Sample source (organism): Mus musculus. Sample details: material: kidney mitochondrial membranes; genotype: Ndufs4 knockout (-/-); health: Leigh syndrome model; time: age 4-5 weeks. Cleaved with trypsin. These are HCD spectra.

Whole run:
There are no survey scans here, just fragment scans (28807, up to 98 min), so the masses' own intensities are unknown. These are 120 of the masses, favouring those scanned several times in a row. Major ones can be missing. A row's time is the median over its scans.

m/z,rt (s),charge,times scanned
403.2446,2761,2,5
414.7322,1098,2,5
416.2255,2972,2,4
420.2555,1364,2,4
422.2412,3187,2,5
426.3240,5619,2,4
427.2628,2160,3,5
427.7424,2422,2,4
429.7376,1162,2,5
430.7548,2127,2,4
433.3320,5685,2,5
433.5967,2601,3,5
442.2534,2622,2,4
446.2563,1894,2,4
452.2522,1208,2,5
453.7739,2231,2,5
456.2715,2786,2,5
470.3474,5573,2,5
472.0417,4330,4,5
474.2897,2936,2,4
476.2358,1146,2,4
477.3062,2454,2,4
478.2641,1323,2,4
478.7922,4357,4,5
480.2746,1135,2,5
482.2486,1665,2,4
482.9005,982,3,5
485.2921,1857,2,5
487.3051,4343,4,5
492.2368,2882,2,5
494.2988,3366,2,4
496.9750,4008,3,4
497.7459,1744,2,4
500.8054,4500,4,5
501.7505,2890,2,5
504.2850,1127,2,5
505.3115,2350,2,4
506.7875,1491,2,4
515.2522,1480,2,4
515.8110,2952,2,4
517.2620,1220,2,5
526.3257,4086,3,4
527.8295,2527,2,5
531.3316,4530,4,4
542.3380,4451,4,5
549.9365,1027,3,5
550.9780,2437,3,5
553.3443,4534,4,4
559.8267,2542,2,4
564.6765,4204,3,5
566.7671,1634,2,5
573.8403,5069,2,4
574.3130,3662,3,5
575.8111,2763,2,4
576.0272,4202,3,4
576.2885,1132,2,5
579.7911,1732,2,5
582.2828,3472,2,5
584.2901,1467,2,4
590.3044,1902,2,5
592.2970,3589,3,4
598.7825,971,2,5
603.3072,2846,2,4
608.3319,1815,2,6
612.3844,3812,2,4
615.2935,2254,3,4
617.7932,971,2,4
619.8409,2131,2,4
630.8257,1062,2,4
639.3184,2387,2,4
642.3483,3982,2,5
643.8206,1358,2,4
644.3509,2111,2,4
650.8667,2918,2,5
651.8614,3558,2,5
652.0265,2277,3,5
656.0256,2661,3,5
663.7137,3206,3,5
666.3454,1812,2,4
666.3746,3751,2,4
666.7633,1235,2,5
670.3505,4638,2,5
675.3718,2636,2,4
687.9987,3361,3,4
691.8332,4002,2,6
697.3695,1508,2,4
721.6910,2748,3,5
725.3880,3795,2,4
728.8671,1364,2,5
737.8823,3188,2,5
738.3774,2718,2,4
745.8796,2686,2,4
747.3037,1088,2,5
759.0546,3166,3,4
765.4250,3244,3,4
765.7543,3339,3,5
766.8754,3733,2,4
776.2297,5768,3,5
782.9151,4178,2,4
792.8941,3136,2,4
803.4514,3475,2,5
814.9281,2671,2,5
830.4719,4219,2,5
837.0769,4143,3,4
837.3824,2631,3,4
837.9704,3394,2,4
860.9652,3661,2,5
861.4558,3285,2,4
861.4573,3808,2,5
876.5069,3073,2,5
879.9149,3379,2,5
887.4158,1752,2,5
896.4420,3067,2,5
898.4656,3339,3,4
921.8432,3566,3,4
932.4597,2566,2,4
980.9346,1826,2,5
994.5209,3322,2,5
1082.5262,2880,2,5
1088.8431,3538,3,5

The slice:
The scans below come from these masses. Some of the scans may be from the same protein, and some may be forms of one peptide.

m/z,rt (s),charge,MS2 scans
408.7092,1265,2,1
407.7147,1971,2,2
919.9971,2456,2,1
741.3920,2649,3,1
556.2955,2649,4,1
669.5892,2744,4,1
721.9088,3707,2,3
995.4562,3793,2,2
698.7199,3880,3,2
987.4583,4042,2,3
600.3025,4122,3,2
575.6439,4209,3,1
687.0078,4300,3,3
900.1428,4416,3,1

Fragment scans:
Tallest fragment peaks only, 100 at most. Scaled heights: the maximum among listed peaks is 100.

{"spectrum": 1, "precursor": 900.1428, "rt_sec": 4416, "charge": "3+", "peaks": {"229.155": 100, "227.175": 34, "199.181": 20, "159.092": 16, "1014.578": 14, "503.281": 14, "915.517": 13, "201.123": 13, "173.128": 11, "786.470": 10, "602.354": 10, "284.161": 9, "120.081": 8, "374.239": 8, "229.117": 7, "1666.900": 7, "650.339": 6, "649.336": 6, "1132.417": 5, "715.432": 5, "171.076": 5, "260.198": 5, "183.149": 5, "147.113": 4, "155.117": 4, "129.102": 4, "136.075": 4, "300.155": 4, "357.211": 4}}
Interpretation: LSTSTDAASVVHSTDLVVEAIVENLK (prob. 90%)
Source protein: Hydroxyacyl-coenzyme A dehydrogenase, mitochondrial (Hadh, Q61425)
Peak annotations:
y1	147.113
y2	260.198
y3	374.239
y4	503.281
y5	602.354
y6	715.432
y7	786.470
y8	915.517
y9	1014.578
y15	1666.900
b2	201.123
y1-H2O	129.102
y3-NH3	357.211
b3-H2O	284.161
a2	173.128
VEA internal	300.155

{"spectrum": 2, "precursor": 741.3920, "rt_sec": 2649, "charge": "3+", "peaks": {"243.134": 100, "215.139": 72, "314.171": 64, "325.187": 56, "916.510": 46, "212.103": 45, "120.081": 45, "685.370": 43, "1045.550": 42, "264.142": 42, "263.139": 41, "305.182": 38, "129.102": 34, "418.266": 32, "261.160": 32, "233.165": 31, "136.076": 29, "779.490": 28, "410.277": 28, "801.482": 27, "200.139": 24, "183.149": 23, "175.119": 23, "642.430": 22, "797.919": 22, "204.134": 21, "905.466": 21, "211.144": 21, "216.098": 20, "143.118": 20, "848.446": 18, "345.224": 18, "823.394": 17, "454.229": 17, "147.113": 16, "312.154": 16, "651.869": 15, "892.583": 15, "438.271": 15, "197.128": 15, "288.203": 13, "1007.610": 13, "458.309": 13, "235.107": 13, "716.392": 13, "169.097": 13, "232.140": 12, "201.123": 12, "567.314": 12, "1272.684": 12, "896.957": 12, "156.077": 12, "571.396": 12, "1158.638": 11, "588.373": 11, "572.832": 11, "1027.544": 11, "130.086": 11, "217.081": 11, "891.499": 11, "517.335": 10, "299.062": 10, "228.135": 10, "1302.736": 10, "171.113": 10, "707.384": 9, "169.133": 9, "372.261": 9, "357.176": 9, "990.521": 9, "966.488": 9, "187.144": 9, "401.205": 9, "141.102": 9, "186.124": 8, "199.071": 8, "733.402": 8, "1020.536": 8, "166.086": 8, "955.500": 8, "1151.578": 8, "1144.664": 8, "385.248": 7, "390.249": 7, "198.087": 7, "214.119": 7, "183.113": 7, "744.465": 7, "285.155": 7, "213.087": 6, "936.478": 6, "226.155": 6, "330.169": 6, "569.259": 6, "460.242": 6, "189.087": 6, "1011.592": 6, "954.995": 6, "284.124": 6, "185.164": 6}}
Interpretation: LEAVNTYEGTHDIHALILGR (prob. 99%)
Source protein: Glutaryl-CoA dehydrogenase, mitochondrial (Gcdh, Q60759)
Peak annotations:
y1	175.119
y2	232.140
y3	345.224
y4	458.309
y5	571.396
y6	642.430
y7	779.490
y7++	390.249
y8	892.583
y9	1007.610
y10	1144.664
y10++	572.832
y12	1302.736
y12++	651.869
y13++	716.392
y14++	797.919
y15++	848.446
y16++	905.466
y17++	954.995
y18++	990.521
b2	243.134
b3	314.171
y13-H2O++	707.384
y16-NH3++	896.957
a2	215.139
AVN internal	285.155
imm Y	136.076
y17++ isotope	955.500

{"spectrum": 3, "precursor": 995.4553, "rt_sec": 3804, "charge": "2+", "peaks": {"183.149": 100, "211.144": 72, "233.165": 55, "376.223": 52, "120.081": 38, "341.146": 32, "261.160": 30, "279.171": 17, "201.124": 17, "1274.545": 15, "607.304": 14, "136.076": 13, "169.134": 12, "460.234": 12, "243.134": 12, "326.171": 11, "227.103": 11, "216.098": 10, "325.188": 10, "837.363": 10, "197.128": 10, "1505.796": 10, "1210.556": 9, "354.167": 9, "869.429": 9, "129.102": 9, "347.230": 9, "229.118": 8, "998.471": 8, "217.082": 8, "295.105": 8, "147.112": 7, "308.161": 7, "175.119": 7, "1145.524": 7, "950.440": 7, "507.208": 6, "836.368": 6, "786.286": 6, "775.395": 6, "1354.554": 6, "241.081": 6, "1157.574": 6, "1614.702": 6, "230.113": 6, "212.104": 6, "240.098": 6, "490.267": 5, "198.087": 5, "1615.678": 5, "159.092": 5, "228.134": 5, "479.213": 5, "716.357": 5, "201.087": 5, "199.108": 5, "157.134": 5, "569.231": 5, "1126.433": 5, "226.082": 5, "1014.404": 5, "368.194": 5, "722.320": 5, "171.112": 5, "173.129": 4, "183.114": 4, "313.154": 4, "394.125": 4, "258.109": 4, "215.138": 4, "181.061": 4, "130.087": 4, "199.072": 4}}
Interpretation: FILDGWHEM[+15.9949]EPENPLF (prob. 99%)
Source protein: Hydroxyacyl-coenzyme A dehydrogenase, mitochondrial (Hadh, Q61425)
Peak annotations:
y2	279.171
y3	376.223
y4	490.267
y6	716.357
b2	261.160
b7	869.429
b8	998.471
b10	1274.545
b13	1614.702
b10-CH4SO	1210.556
a2	233.165
NPL internal	325.188
PEN internal	341.146
imm F	120.081
imm W	159.092

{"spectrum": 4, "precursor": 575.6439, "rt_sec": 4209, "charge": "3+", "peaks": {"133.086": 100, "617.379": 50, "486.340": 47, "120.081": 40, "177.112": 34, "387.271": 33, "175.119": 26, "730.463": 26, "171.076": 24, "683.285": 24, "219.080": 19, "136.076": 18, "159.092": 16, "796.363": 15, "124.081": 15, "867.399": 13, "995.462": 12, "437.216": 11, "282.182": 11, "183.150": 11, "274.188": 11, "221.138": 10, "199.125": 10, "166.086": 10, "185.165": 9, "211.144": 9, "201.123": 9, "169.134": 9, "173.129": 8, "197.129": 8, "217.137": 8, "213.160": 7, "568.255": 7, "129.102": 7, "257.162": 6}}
Interpretation: DMLAHDIAQLMVLVR (prob. 99%)
Source protein: EH domain-containing protein 3 (Ehd3, Q9QXY6)
Peak annotations:
y1	175.119
y2	274.188
y3	387.271
y4	486.340
y5	617.379
y6	730.463
b5	568.255
b6	683.285
b7	796.363
b8	867.399
b9	995.462
y2-NH3	257.162
a2	219.080
VL-CO internal	185.165
VL internal	213.160
LAHD internal	437.216

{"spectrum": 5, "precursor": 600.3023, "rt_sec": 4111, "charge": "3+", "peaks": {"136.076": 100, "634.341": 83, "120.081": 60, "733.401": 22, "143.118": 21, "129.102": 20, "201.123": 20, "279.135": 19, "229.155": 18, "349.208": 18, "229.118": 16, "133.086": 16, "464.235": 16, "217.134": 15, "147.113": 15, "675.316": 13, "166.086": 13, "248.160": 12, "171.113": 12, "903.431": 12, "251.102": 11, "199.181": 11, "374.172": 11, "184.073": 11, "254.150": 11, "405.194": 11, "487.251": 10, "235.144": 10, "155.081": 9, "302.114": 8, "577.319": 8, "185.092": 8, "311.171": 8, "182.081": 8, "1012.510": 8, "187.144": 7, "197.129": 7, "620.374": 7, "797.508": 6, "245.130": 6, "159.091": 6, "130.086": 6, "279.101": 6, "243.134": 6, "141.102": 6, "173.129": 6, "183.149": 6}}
Interpretation: MGPFELLDYVGLDTTK (prob. 99%)
Source protein: Hydroxyacyl-coenzyme A dehydrogenase, mitochondrial (Hadh, Q61425)
Peak annotations:
y1	147.113
y2	248.160
y3	349.208
y4	464.235
y5	577.319
y6	634.341
b6	675.316
b8	903.431
y1-H2O	129.102
y1-NH3	130.086
GL-CO internal	143.118
GP internal	155.081
GL internal	171.113
LD-CO internal	201.123
PF-CO internal	217.134
LD internal	229.118
EL internal	243.134
PF internal	245.130
PFE internal	374.172
PFEL internal	487.251
imm F	120.081
imm Y	136.076

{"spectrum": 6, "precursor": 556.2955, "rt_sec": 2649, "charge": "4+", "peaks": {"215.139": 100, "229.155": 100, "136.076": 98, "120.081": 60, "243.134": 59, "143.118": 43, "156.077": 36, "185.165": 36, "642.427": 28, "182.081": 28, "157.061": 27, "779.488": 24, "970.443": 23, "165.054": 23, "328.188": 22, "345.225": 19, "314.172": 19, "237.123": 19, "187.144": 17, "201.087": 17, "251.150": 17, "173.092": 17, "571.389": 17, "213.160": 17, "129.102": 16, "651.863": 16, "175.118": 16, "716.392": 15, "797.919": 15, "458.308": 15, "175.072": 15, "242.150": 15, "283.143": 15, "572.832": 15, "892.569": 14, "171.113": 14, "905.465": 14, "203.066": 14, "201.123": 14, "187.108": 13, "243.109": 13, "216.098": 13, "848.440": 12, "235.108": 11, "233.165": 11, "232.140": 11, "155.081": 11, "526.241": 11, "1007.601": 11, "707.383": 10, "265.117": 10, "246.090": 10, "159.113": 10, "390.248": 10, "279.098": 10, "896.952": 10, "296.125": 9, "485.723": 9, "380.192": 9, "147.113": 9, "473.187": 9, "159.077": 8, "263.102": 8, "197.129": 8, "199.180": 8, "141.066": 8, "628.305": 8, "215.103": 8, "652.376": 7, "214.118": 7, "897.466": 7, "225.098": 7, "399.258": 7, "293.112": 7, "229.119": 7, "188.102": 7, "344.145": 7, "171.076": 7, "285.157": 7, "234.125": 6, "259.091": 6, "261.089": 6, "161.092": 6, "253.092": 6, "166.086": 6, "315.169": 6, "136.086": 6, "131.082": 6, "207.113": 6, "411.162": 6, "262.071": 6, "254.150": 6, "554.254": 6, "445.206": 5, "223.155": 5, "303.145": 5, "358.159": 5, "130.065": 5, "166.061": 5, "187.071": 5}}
Same neutral mass as scan 2, in a different charge state and at about the same time. The peaks in common include that scan's y8, y9, y10++, y12++, y13++, y14++, y15++ and y16++.
Interpretation: LEAVNTYEGTHDIHALILGR (prob. 99%)
Source protein: Glutaryl-CoA dehydrogenase, mitochondrial (Gcdh, Q60759)
Peak annotations:
y1	175.118
y2	232.140
y3	345.225
y4	458.308
y5	571.389
y6	642.427
y7	779.488
y7++	390.248
y8	892.569
y9	1007.601
y10++	572.832
y12++	651.863
y13++	716.392
y14++	797.919
y15++	848.440
y16++	905.465
b2	243.134
b3	314.172
y13-H2O++	707.383
y16-NH3++	896.952
a2	215.139
AVN internal	285.157
VNT internal	315.169
GTHD internal	411.162
imm Y	136.076

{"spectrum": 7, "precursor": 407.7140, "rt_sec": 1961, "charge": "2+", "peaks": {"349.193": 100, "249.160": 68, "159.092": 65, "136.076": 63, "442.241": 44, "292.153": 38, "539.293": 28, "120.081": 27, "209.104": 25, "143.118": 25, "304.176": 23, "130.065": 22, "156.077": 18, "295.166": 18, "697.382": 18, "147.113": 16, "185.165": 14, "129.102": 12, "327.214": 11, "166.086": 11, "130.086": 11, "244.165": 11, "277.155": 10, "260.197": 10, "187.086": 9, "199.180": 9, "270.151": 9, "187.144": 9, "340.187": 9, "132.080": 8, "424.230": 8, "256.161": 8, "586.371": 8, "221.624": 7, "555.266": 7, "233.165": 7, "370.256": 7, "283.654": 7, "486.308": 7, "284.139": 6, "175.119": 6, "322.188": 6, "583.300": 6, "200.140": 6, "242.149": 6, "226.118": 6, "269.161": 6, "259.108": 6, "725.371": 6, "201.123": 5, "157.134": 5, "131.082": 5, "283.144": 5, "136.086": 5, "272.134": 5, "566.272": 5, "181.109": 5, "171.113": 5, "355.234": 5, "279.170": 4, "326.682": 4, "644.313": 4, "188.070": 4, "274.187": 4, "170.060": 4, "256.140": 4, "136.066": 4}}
Interpretation: GLRDPWA (prob. 90%)
Source protein: NADH dehydrogenase [ubiquinone] 1 beta subcomplex subunit 3 (Ndufb3, Q9CQZ6)
Peak annotations:
y5	644.313
b2	171.113
b3	327.214
b4	442.241
b4++	221.624
b5	539.293
b5++	270.151
b6	725.371
b4-H2O	424.230
a2	143.118
a6	697.382
RDPW internal	555.266
imm W	159.092

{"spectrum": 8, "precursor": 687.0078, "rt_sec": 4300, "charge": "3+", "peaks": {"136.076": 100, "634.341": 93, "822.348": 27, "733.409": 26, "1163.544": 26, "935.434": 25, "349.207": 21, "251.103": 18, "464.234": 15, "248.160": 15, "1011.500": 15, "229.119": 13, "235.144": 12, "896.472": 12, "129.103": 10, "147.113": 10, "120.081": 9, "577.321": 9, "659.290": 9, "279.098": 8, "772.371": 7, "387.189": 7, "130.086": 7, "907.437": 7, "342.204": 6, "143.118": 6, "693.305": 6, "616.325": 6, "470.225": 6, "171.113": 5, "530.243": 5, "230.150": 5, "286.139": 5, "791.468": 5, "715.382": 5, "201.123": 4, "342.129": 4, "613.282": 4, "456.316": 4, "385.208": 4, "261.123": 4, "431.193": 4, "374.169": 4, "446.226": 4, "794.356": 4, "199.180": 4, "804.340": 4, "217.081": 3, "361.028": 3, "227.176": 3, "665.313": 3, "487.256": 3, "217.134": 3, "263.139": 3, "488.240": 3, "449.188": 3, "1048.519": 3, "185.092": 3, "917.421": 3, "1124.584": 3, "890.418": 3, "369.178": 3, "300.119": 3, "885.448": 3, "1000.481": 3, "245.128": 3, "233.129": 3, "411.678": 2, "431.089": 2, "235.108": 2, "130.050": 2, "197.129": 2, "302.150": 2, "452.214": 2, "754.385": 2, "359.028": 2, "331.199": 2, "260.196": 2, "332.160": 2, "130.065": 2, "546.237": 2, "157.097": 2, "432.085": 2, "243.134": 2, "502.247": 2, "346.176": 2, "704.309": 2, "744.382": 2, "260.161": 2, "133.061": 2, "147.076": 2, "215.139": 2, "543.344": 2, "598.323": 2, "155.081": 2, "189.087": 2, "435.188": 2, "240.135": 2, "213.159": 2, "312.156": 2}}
Relative to scan 5, this peptide measures about 260.12 Da heavier. Shared peaks include that scan's y1, y2, y3, y4, y5 and y6. Moved by the same mass: scan 5's b6 to 935.434 (b8 here), b8 to 1163.544 (b10 here).
Interpretation: YPMGPFELLDYVGLDTTK (prob. 99%)
Source protein: Hydroxyacyl-coenzyme A dehydrogenase, mitochondrial (Hadh, Q61425)
Peak annotations:
y1	147.113
y2	248.160
y3	349.207
y4	464.234
y5	577.321
y6	634.341
y7	733.409
y8	896.472
y9	1011.500
y10	1124.584
b2	261.123
b4	449.188
b5	546.237
b6	693.305
b7	822.348
b8	935.434
b9	1048.519
b10	1163.544
y1-H2O	129.103
y1-NH3	130.086
y2-H2O	230.150
y3-H2O	331.199
y4-H2O	446.226
y6-H2O	616.325
b7-H2O	804.340
b8-H2O	917.421
a2	233.129
a6	665.313
a7	794.356
a8	907.437
GL-CO internal	143.118
GP internal	155.081
VG internal	157.097
GL internal	171.113
DT-CO internal	189.087
LL-CO internal	199.180
LD-CO internal	201.123
EL-CO internal	215.139
DT internal	217.081
PF-CO internal	217.134
LL internal	227.176
LD internal	229.119
YV-CO internal	235.144
EL internal	243.134
PF internal	245.128
DY-CO internal	251.103
YV internal	263.139
DY internal	279.098
GLD internal	286.139
GPF internal	302.150
LLD internal	342.204
PFE internal	374.169
VGLD internal	385.208
GLDT internal	387.189
GPFE internal	431.193
DYVG internal	435.188
PFEL internal	487.256
PMGPF internal	530.243
PMGPFE internal	659.290
imm F	120.081
imm Y	136.076

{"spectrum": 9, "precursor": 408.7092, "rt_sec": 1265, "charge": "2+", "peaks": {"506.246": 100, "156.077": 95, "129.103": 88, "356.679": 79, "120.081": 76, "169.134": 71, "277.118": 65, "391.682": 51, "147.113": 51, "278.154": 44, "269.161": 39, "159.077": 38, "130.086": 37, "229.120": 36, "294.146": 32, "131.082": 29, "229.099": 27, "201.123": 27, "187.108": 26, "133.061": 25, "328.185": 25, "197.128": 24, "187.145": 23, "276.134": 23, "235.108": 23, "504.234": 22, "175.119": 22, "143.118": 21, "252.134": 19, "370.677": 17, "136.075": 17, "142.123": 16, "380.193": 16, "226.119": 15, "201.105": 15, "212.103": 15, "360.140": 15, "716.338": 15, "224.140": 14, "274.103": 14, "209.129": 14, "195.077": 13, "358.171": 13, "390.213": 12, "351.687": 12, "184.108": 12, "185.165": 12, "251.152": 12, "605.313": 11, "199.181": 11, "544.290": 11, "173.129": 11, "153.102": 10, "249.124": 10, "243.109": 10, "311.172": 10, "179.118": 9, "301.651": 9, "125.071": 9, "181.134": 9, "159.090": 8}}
Interpretation: NPVPMMK (prob. 98%)
Source protein: Hydroxyacyl-coenzyme A dehydrogenase, mitochondrial (Hadh, Q61425)
Peak annotations:
y1	147.113
y2	278.154
y4	506.246
y5	605.313
y6++	351.687
b2	212.103
b3	311.172
y1-H2O	129.103
y1-NH3	130.086
b2-NH3	195.077
b3-NH3	294.146
b4-H2O	390.213
a2	184.108
PMM internal	360.140

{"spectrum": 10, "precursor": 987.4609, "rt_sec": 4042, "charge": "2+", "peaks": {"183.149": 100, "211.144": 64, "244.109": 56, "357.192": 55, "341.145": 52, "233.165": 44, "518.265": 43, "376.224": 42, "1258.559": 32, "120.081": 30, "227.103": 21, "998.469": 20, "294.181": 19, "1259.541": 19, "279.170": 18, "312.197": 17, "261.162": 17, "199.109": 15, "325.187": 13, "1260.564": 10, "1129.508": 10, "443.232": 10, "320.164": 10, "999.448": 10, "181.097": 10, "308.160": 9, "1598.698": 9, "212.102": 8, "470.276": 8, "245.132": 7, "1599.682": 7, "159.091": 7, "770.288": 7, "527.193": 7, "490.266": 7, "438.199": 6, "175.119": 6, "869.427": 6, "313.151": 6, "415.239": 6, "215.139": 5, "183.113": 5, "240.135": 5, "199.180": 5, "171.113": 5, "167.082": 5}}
Compared with scan 3, the neutral mass is about 15.99 Da lighter. Shared peaks include scan 3's b2, b7, b8, y2, y3 and y4. Moved by the same mass: that scan's b10 to 1258.559, b13 to 1598.698.
Interpretation: FILDGWHEMEPENPLF (prob. 99%)
Source protein: Hydroxyacyl-coenzyme A dehydrogenase, mitochondrial (Hadh, Q61425)
Peak annotations:
y2	279.170
y3	376.224
y4	490.266
b2	261.162
b7	869.427
b8	998.469
b9	1129.508
b10	1258.559
b13	1598.698
a2	233.165
NPL internal	325.187
PEN internal	341.145
PENP internal	438.199
HEME internal	527.193
imm F	120.081
imm W	159.091

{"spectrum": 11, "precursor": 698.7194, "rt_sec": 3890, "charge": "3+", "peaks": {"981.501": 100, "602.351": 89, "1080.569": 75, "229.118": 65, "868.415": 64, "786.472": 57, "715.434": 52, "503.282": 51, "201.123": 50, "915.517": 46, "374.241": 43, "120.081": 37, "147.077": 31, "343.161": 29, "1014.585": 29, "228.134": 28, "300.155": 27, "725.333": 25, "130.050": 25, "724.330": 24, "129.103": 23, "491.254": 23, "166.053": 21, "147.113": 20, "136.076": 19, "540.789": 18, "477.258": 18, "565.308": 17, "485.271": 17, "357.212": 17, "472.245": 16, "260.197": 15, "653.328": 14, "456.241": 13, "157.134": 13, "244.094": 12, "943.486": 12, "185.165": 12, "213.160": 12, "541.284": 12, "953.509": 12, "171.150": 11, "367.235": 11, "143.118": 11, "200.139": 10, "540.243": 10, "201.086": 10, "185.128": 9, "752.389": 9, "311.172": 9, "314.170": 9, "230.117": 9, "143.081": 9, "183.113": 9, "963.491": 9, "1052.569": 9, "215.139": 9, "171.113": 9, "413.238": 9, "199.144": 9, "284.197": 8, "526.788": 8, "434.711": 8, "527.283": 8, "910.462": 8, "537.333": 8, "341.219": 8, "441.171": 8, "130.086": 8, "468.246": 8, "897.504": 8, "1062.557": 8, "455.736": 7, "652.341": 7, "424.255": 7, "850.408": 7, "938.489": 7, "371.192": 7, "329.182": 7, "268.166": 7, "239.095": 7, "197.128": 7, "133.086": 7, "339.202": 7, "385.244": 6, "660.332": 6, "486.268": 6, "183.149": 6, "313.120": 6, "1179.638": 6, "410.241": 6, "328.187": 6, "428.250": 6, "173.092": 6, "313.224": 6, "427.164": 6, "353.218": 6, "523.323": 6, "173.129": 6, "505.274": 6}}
Relative to scan 1, the neutral mass is about 604.27 Da lighter. The peaks in common include scan 1's y2, y3, y4, y5, y6, y7, y8 and y9.
Interpretation: AASVVHSTDLVVEAIVENLK (prob. 99%)
Source protein: Hydroxyacyl-coenzyme A dehydrogenase, mitochondrial (Hadh, Q61425)
Peak annotations:
y1	147.113
y2	260.197
y3	374.241
y4	503.282
y5	602.351
y6	715.434
y7	786.472
y8	915.517
y9	1014.585
b2	143.081
b4	329.182
b5	428.250
b6	565.308
b7	652.341
b9	868.415
b9++	434.711
b10	981.501
b10++	491.254
b11	1080.569
b11++	540.789
b12	1179.638
y1-H2O	129.103
y1-NH3	130.086
y3-NH3	357.212
y4-H2O	485.271
y8-H2O	897.504
b4-H2O	311.172
b5-H2O	410.241
b9-H2O	850.408
b10-H2O	963.491
b11-H2O	1062.557
a10	953.509
a11	1052.569
AI-CO internal	157.134
VV-CO internal	171.150
EA-CO internal	173.092
AI internal	185.128
LV-CO internal	185.165
VV internal	199.144
NL-CO internal	200.139
EA internal	201.086
DL-CO internal	201.123
LV internal	213.160
NL internal	228.134
DL internal	229.118
EN internal	244.094
AIV internal	284.197
VEA internal	300.155
EAI internal	314.170
DLV internal	328.187
VEN internal	343.161
VEAI internal	413.238
HSTD internal	441.171

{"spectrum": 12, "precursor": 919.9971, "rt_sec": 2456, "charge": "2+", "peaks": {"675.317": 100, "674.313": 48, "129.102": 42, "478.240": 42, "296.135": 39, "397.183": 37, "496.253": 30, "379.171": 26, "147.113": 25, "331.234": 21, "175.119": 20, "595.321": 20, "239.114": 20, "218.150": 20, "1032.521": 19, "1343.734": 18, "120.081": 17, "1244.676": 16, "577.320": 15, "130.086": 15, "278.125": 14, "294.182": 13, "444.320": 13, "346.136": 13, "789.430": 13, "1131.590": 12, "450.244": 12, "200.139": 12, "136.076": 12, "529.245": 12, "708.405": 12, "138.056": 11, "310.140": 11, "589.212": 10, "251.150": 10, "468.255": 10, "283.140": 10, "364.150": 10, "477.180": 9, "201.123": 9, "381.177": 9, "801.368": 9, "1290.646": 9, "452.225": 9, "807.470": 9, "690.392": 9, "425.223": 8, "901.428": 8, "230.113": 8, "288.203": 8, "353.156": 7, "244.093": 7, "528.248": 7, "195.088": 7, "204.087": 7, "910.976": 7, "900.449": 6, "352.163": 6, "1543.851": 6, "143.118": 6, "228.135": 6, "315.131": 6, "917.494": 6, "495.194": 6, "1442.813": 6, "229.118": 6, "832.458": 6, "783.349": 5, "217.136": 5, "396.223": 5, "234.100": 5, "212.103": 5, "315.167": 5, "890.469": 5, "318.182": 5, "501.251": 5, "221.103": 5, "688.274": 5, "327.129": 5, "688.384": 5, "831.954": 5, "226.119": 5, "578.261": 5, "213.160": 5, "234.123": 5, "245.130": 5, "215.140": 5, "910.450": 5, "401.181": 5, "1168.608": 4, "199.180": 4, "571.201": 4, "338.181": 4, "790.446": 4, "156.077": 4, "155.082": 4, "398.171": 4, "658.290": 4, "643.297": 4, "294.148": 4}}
Interpretation: TGHTVVLVDQTEDILAK (prob. 99%)
Source protein: Hydroxyacyl-coenzyme A dehydrogenase, mitochondrial (Hadh, Q61425)
Peak annotations:
y1	147.113
y2	218.150
y3	331.234
y4	444.320
y6	688.384
y7	789.430
y8	917.494
y9	1032.521
y10	1131.590
y11	1244.676
y12	1343.734
y13	1442.813
y14	1543.851
b3	296.135
b4	397.183
b5	496.253
b6	595.321
b7	708.405
b8	807.470
y1-H2O	129.102
y1-NH3	130.086
y2-H2O	200.139
y2-NH3	201.123
y8-H2O++	450.244
y15-H2O++	831.954
b3-H2O	278.125
b4-H2O	379.171
b5-H2O	478.240
b7-H2O	690.392
a5	468.255
GH internal	195.088
QT-H2O internal	212.103
VL internal	213.160
HT-H2O internal	221.103
DI internal	229.118
QT internal	230.113
HT internal	239.114
DQ internal	244.093
HTV internal	338.181
y15-H2O++ isotope	832.458

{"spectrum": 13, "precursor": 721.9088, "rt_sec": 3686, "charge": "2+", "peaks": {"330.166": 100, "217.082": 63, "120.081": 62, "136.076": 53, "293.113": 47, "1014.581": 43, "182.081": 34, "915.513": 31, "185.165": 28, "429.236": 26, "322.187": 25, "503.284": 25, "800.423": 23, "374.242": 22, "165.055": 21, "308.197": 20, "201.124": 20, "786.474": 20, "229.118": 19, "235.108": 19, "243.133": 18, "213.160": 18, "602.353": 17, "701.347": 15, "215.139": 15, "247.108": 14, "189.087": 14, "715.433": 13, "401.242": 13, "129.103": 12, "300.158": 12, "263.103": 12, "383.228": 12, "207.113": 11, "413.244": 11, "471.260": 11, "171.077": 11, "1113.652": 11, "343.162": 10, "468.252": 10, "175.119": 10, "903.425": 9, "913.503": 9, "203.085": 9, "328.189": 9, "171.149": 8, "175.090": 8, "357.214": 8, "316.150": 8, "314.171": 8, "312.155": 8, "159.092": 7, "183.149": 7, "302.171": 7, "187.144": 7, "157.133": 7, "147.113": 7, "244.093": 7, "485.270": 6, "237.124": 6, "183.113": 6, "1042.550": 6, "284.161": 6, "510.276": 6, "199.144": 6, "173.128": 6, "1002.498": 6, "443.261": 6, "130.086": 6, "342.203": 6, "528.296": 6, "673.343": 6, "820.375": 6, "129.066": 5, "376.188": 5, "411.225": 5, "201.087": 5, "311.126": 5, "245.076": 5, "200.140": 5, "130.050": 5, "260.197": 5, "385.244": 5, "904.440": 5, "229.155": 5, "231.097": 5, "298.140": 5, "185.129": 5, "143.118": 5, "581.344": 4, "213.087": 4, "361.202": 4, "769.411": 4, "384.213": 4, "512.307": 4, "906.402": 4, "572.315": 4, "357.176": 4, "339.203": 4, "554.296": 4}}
Against scan 11, this peptide measures about 651.33 Da lighter. Shared peaks include that scan's y2, y3, y4, y5, y6, y7, y8 and y9. Shifted by that mass: that scan's b9 to 217.082 (b2 here), b10 to 330.166 (b3 here), b11 to 429.236 (b4 here), b12 to 528.296 (b5 here).
Interpretation: TDLVVEAIVENLK (prob. 99%)
Source protein: Hydroxyacyl-coenzyme A dehydrogenase, mitochondrial (Hadh, Q61425)
Peak annotations:
y1	147.113
y2	260.197
y3	374.242
y4	503.284
y5	602.353
y6	715.433
y7	786.474
y8	915.513
y9	1014.581
y10	1113.652
b2	217.082
b3	330.166
b4	429.236
b5	528.296
y1-H2O	129.103
y1-NH3	130.086
y3-NH3	357.214
y4-H2O	485.270
b3-H2O	312.155
b4-H2O	411.225
a2	189.087
a3	302.171
a4	401.242
VEA internal	300.158
EAI internal	314.171
DLV internal	328.189
IVE internal	342.203
VEN internal	343.162
ENL internal	357.176

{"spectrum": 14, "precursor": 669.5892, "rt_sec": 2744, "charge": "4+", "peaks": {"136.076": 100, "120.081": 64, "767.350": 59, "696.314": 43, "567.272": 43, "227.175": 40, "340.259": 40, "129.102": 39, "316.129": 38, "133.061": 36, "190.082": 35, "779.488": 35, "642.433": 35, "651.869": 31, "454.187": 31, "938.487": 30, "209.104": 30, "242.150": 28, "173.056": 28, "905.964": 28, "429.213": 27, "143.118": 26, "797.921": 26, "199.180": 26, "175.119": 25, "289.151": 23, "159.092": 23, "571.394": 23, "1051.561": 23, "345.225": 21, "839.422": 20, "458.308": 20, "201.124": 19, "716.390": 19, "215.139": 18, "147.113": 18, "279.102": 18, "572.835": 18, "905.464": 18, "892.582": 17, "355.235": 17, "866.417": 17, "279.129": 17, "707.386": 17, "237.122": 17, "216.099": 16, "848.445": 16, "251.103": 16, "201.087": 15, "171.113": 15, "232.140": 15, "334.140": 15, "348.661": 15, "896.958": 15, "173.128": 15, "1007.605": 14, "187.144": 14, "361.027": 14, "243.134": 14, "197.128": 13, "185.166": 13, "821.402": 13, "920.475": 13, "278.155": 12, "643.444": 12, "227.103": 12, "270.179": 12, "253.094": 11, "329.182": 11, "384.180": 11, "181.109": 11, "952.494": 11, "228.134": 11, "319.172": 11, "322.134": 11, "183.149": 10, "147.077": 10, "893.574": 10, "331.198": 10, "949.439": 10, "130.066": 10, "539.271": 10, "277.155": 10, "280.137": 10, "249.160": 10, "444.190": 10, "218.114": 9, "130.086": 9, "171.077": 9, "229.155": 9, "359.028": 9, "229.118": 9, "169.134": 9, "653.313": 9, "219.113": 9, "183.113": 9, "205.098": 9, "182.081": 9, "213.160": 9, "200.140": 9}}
Against scan 2, this peptide measures about 453.17 Da heavier. The peaks in common include that scan's y8, y9, y10++, y12++, y13++, y14++, y15++ and y16++. Moved by the same mass: that scan's b2 to 696.314 (b6 here), b3 to 767.350 (b7 here).
Interpretation: HAMNLEAVNTYEGTHDIHALILGR (prob. 99%)
Source protein: Glutaryl-CoA dehydrogenase, mitochondrial (Gcdh, Q60759)
Peak annotations:
y1	175.119
y2	232.140
y3	345.225
y4	458.308
y5	571.394
y6	642.433
y7	779.488
y8	892.582
y9	1007.605
y10++	572.835
y12++	651.869
y13++	716.390
y14++	797.921
y15++	848.445
y16++	905.464
b2	209.104
b4	454.187
b5	567.272
b6	696.314
b6++	348.661
b7	767.350
b7++	384.180
b8	866.417
y13-H2O++	707.386
y16-NH3++	896.958
b3-H2O	322.134
a2	181.109
LIL internal	340.259
imm Y	136.076
y16++ isotope	905.964

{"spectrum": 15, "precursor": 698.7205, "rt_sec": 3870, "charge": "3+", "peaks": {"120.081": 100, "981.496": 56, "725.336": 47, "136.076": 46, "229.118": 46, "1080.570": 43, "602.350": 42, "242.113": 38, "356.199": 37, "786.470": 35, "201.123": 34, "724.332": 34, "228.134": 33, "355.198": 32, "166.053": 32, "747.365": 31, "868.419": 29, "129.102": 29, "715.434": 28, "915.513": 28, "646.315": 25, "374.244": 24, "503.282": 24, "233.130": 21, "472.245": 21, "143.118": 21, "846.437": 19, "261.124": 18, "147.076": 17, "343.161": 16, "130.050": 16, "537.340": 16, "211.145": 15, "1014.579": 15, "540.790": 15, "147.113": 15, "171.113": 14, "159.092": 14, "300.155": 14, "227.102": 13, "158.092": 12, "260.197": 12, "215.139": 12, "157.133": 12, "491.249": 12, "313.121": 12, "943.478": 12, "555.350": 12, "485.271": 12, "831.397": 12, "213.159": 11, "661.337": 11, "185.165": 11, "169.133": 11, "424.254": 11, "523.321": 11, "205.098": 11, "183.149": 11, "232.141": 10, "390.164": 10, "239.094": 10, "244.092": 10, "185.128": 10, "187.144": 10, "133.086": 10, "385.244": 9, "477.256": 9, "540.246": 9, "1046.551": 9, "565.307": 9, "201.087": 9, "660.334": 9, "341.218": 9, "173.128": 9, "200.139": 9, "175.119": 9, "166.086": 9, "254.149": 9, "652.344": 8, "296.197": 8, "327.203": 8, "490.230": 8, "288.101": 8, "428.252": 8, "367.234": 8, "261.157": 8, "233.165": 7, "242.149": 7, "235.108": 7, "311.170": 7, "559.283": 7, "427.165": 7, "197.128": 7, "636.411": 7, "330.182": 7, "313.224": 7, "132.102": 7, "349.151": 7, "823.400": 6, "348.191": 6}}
The same precursor as scan 11 and at about the same time. Shared peaks include that scan's y2, y3, y4, y5, y6, y7, y8 and y9.
Interpretation: AASVVHSTDLVVEAIVENLK (prob. 99%)
Source protein: Hydroxyacyl-coenzyme A dehydrogenase, mitochondrial (Hadh, Q61425)
Peak annotations:
y1	147.113
y2	260.197
y3	374.244
y4	503.282
y5	602.350
y6	715.434
y7	786.470
y8	915.513
y9	1014.579
b5	428.252
b6	565.307
b7	652.344
b9	868.419
b10	981.496
b10++	491.249
b11	1080.570
b11++	540.790
y1-H2O	129.102
y4-H2O	485.271
b4-H2O	311.170
VEA internal	300.155
VEN internal	343.161

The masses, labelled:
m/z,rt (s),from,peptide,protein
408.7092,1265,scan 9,NPVPMMK,Hadh
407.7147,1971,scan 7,GLRDPWA,Ndufb3
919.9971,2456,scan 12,TGHTVVLVDQTEDILAK,Hadh
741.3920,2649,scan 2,LEAVNTYEGTHDIHALILGR,Gcdh
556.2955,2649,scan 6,LEAVNTYEGTHDIHALILGR,Gcdh
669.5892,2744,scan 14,HAMNLEAVNTYEGTHDIHALILGR,Gcdh
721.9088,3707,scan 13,TDLVVEAIVENLK,Hadh
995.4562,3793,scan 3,FILDGWHEM[+15.9949]EPENPLF,Hadh
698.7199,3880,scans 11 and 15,AASVVHSTDLVVEAIVENLK,Hadh
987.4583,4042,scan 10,FILDGWHEMEPENPLF,Hadh
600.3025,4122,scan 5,MGPFELLDYVGLDTTK,Hadh
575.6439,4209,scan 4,DMLAHDIAQLMVLVR,Ehd3
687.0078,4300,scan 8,YPMGPFELLDYVGLDTTK,Hadh
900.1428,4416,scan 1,LSTSTDAASVVHSTDLVVEAIVENLK,Hadh

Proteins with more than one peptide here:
- Scans 1, 3, 5, 8, 9, 10, 11, 12, 13 and 15: 8 peptides of Hydroxyacyl-coenzyme A dehydrogenase, mitochondrial (Hadh, Q61425). These scans cover residues 49-65, 100-125, 173-179 and 254-287 of its 314 residues.
- Scans 2, 6 and 14: 2 peptides of Glutaryl-CoA dehydrogenase, mitochondrial (Gcdh, Q60759). These scans cover residues 403-426 of its 438 residues.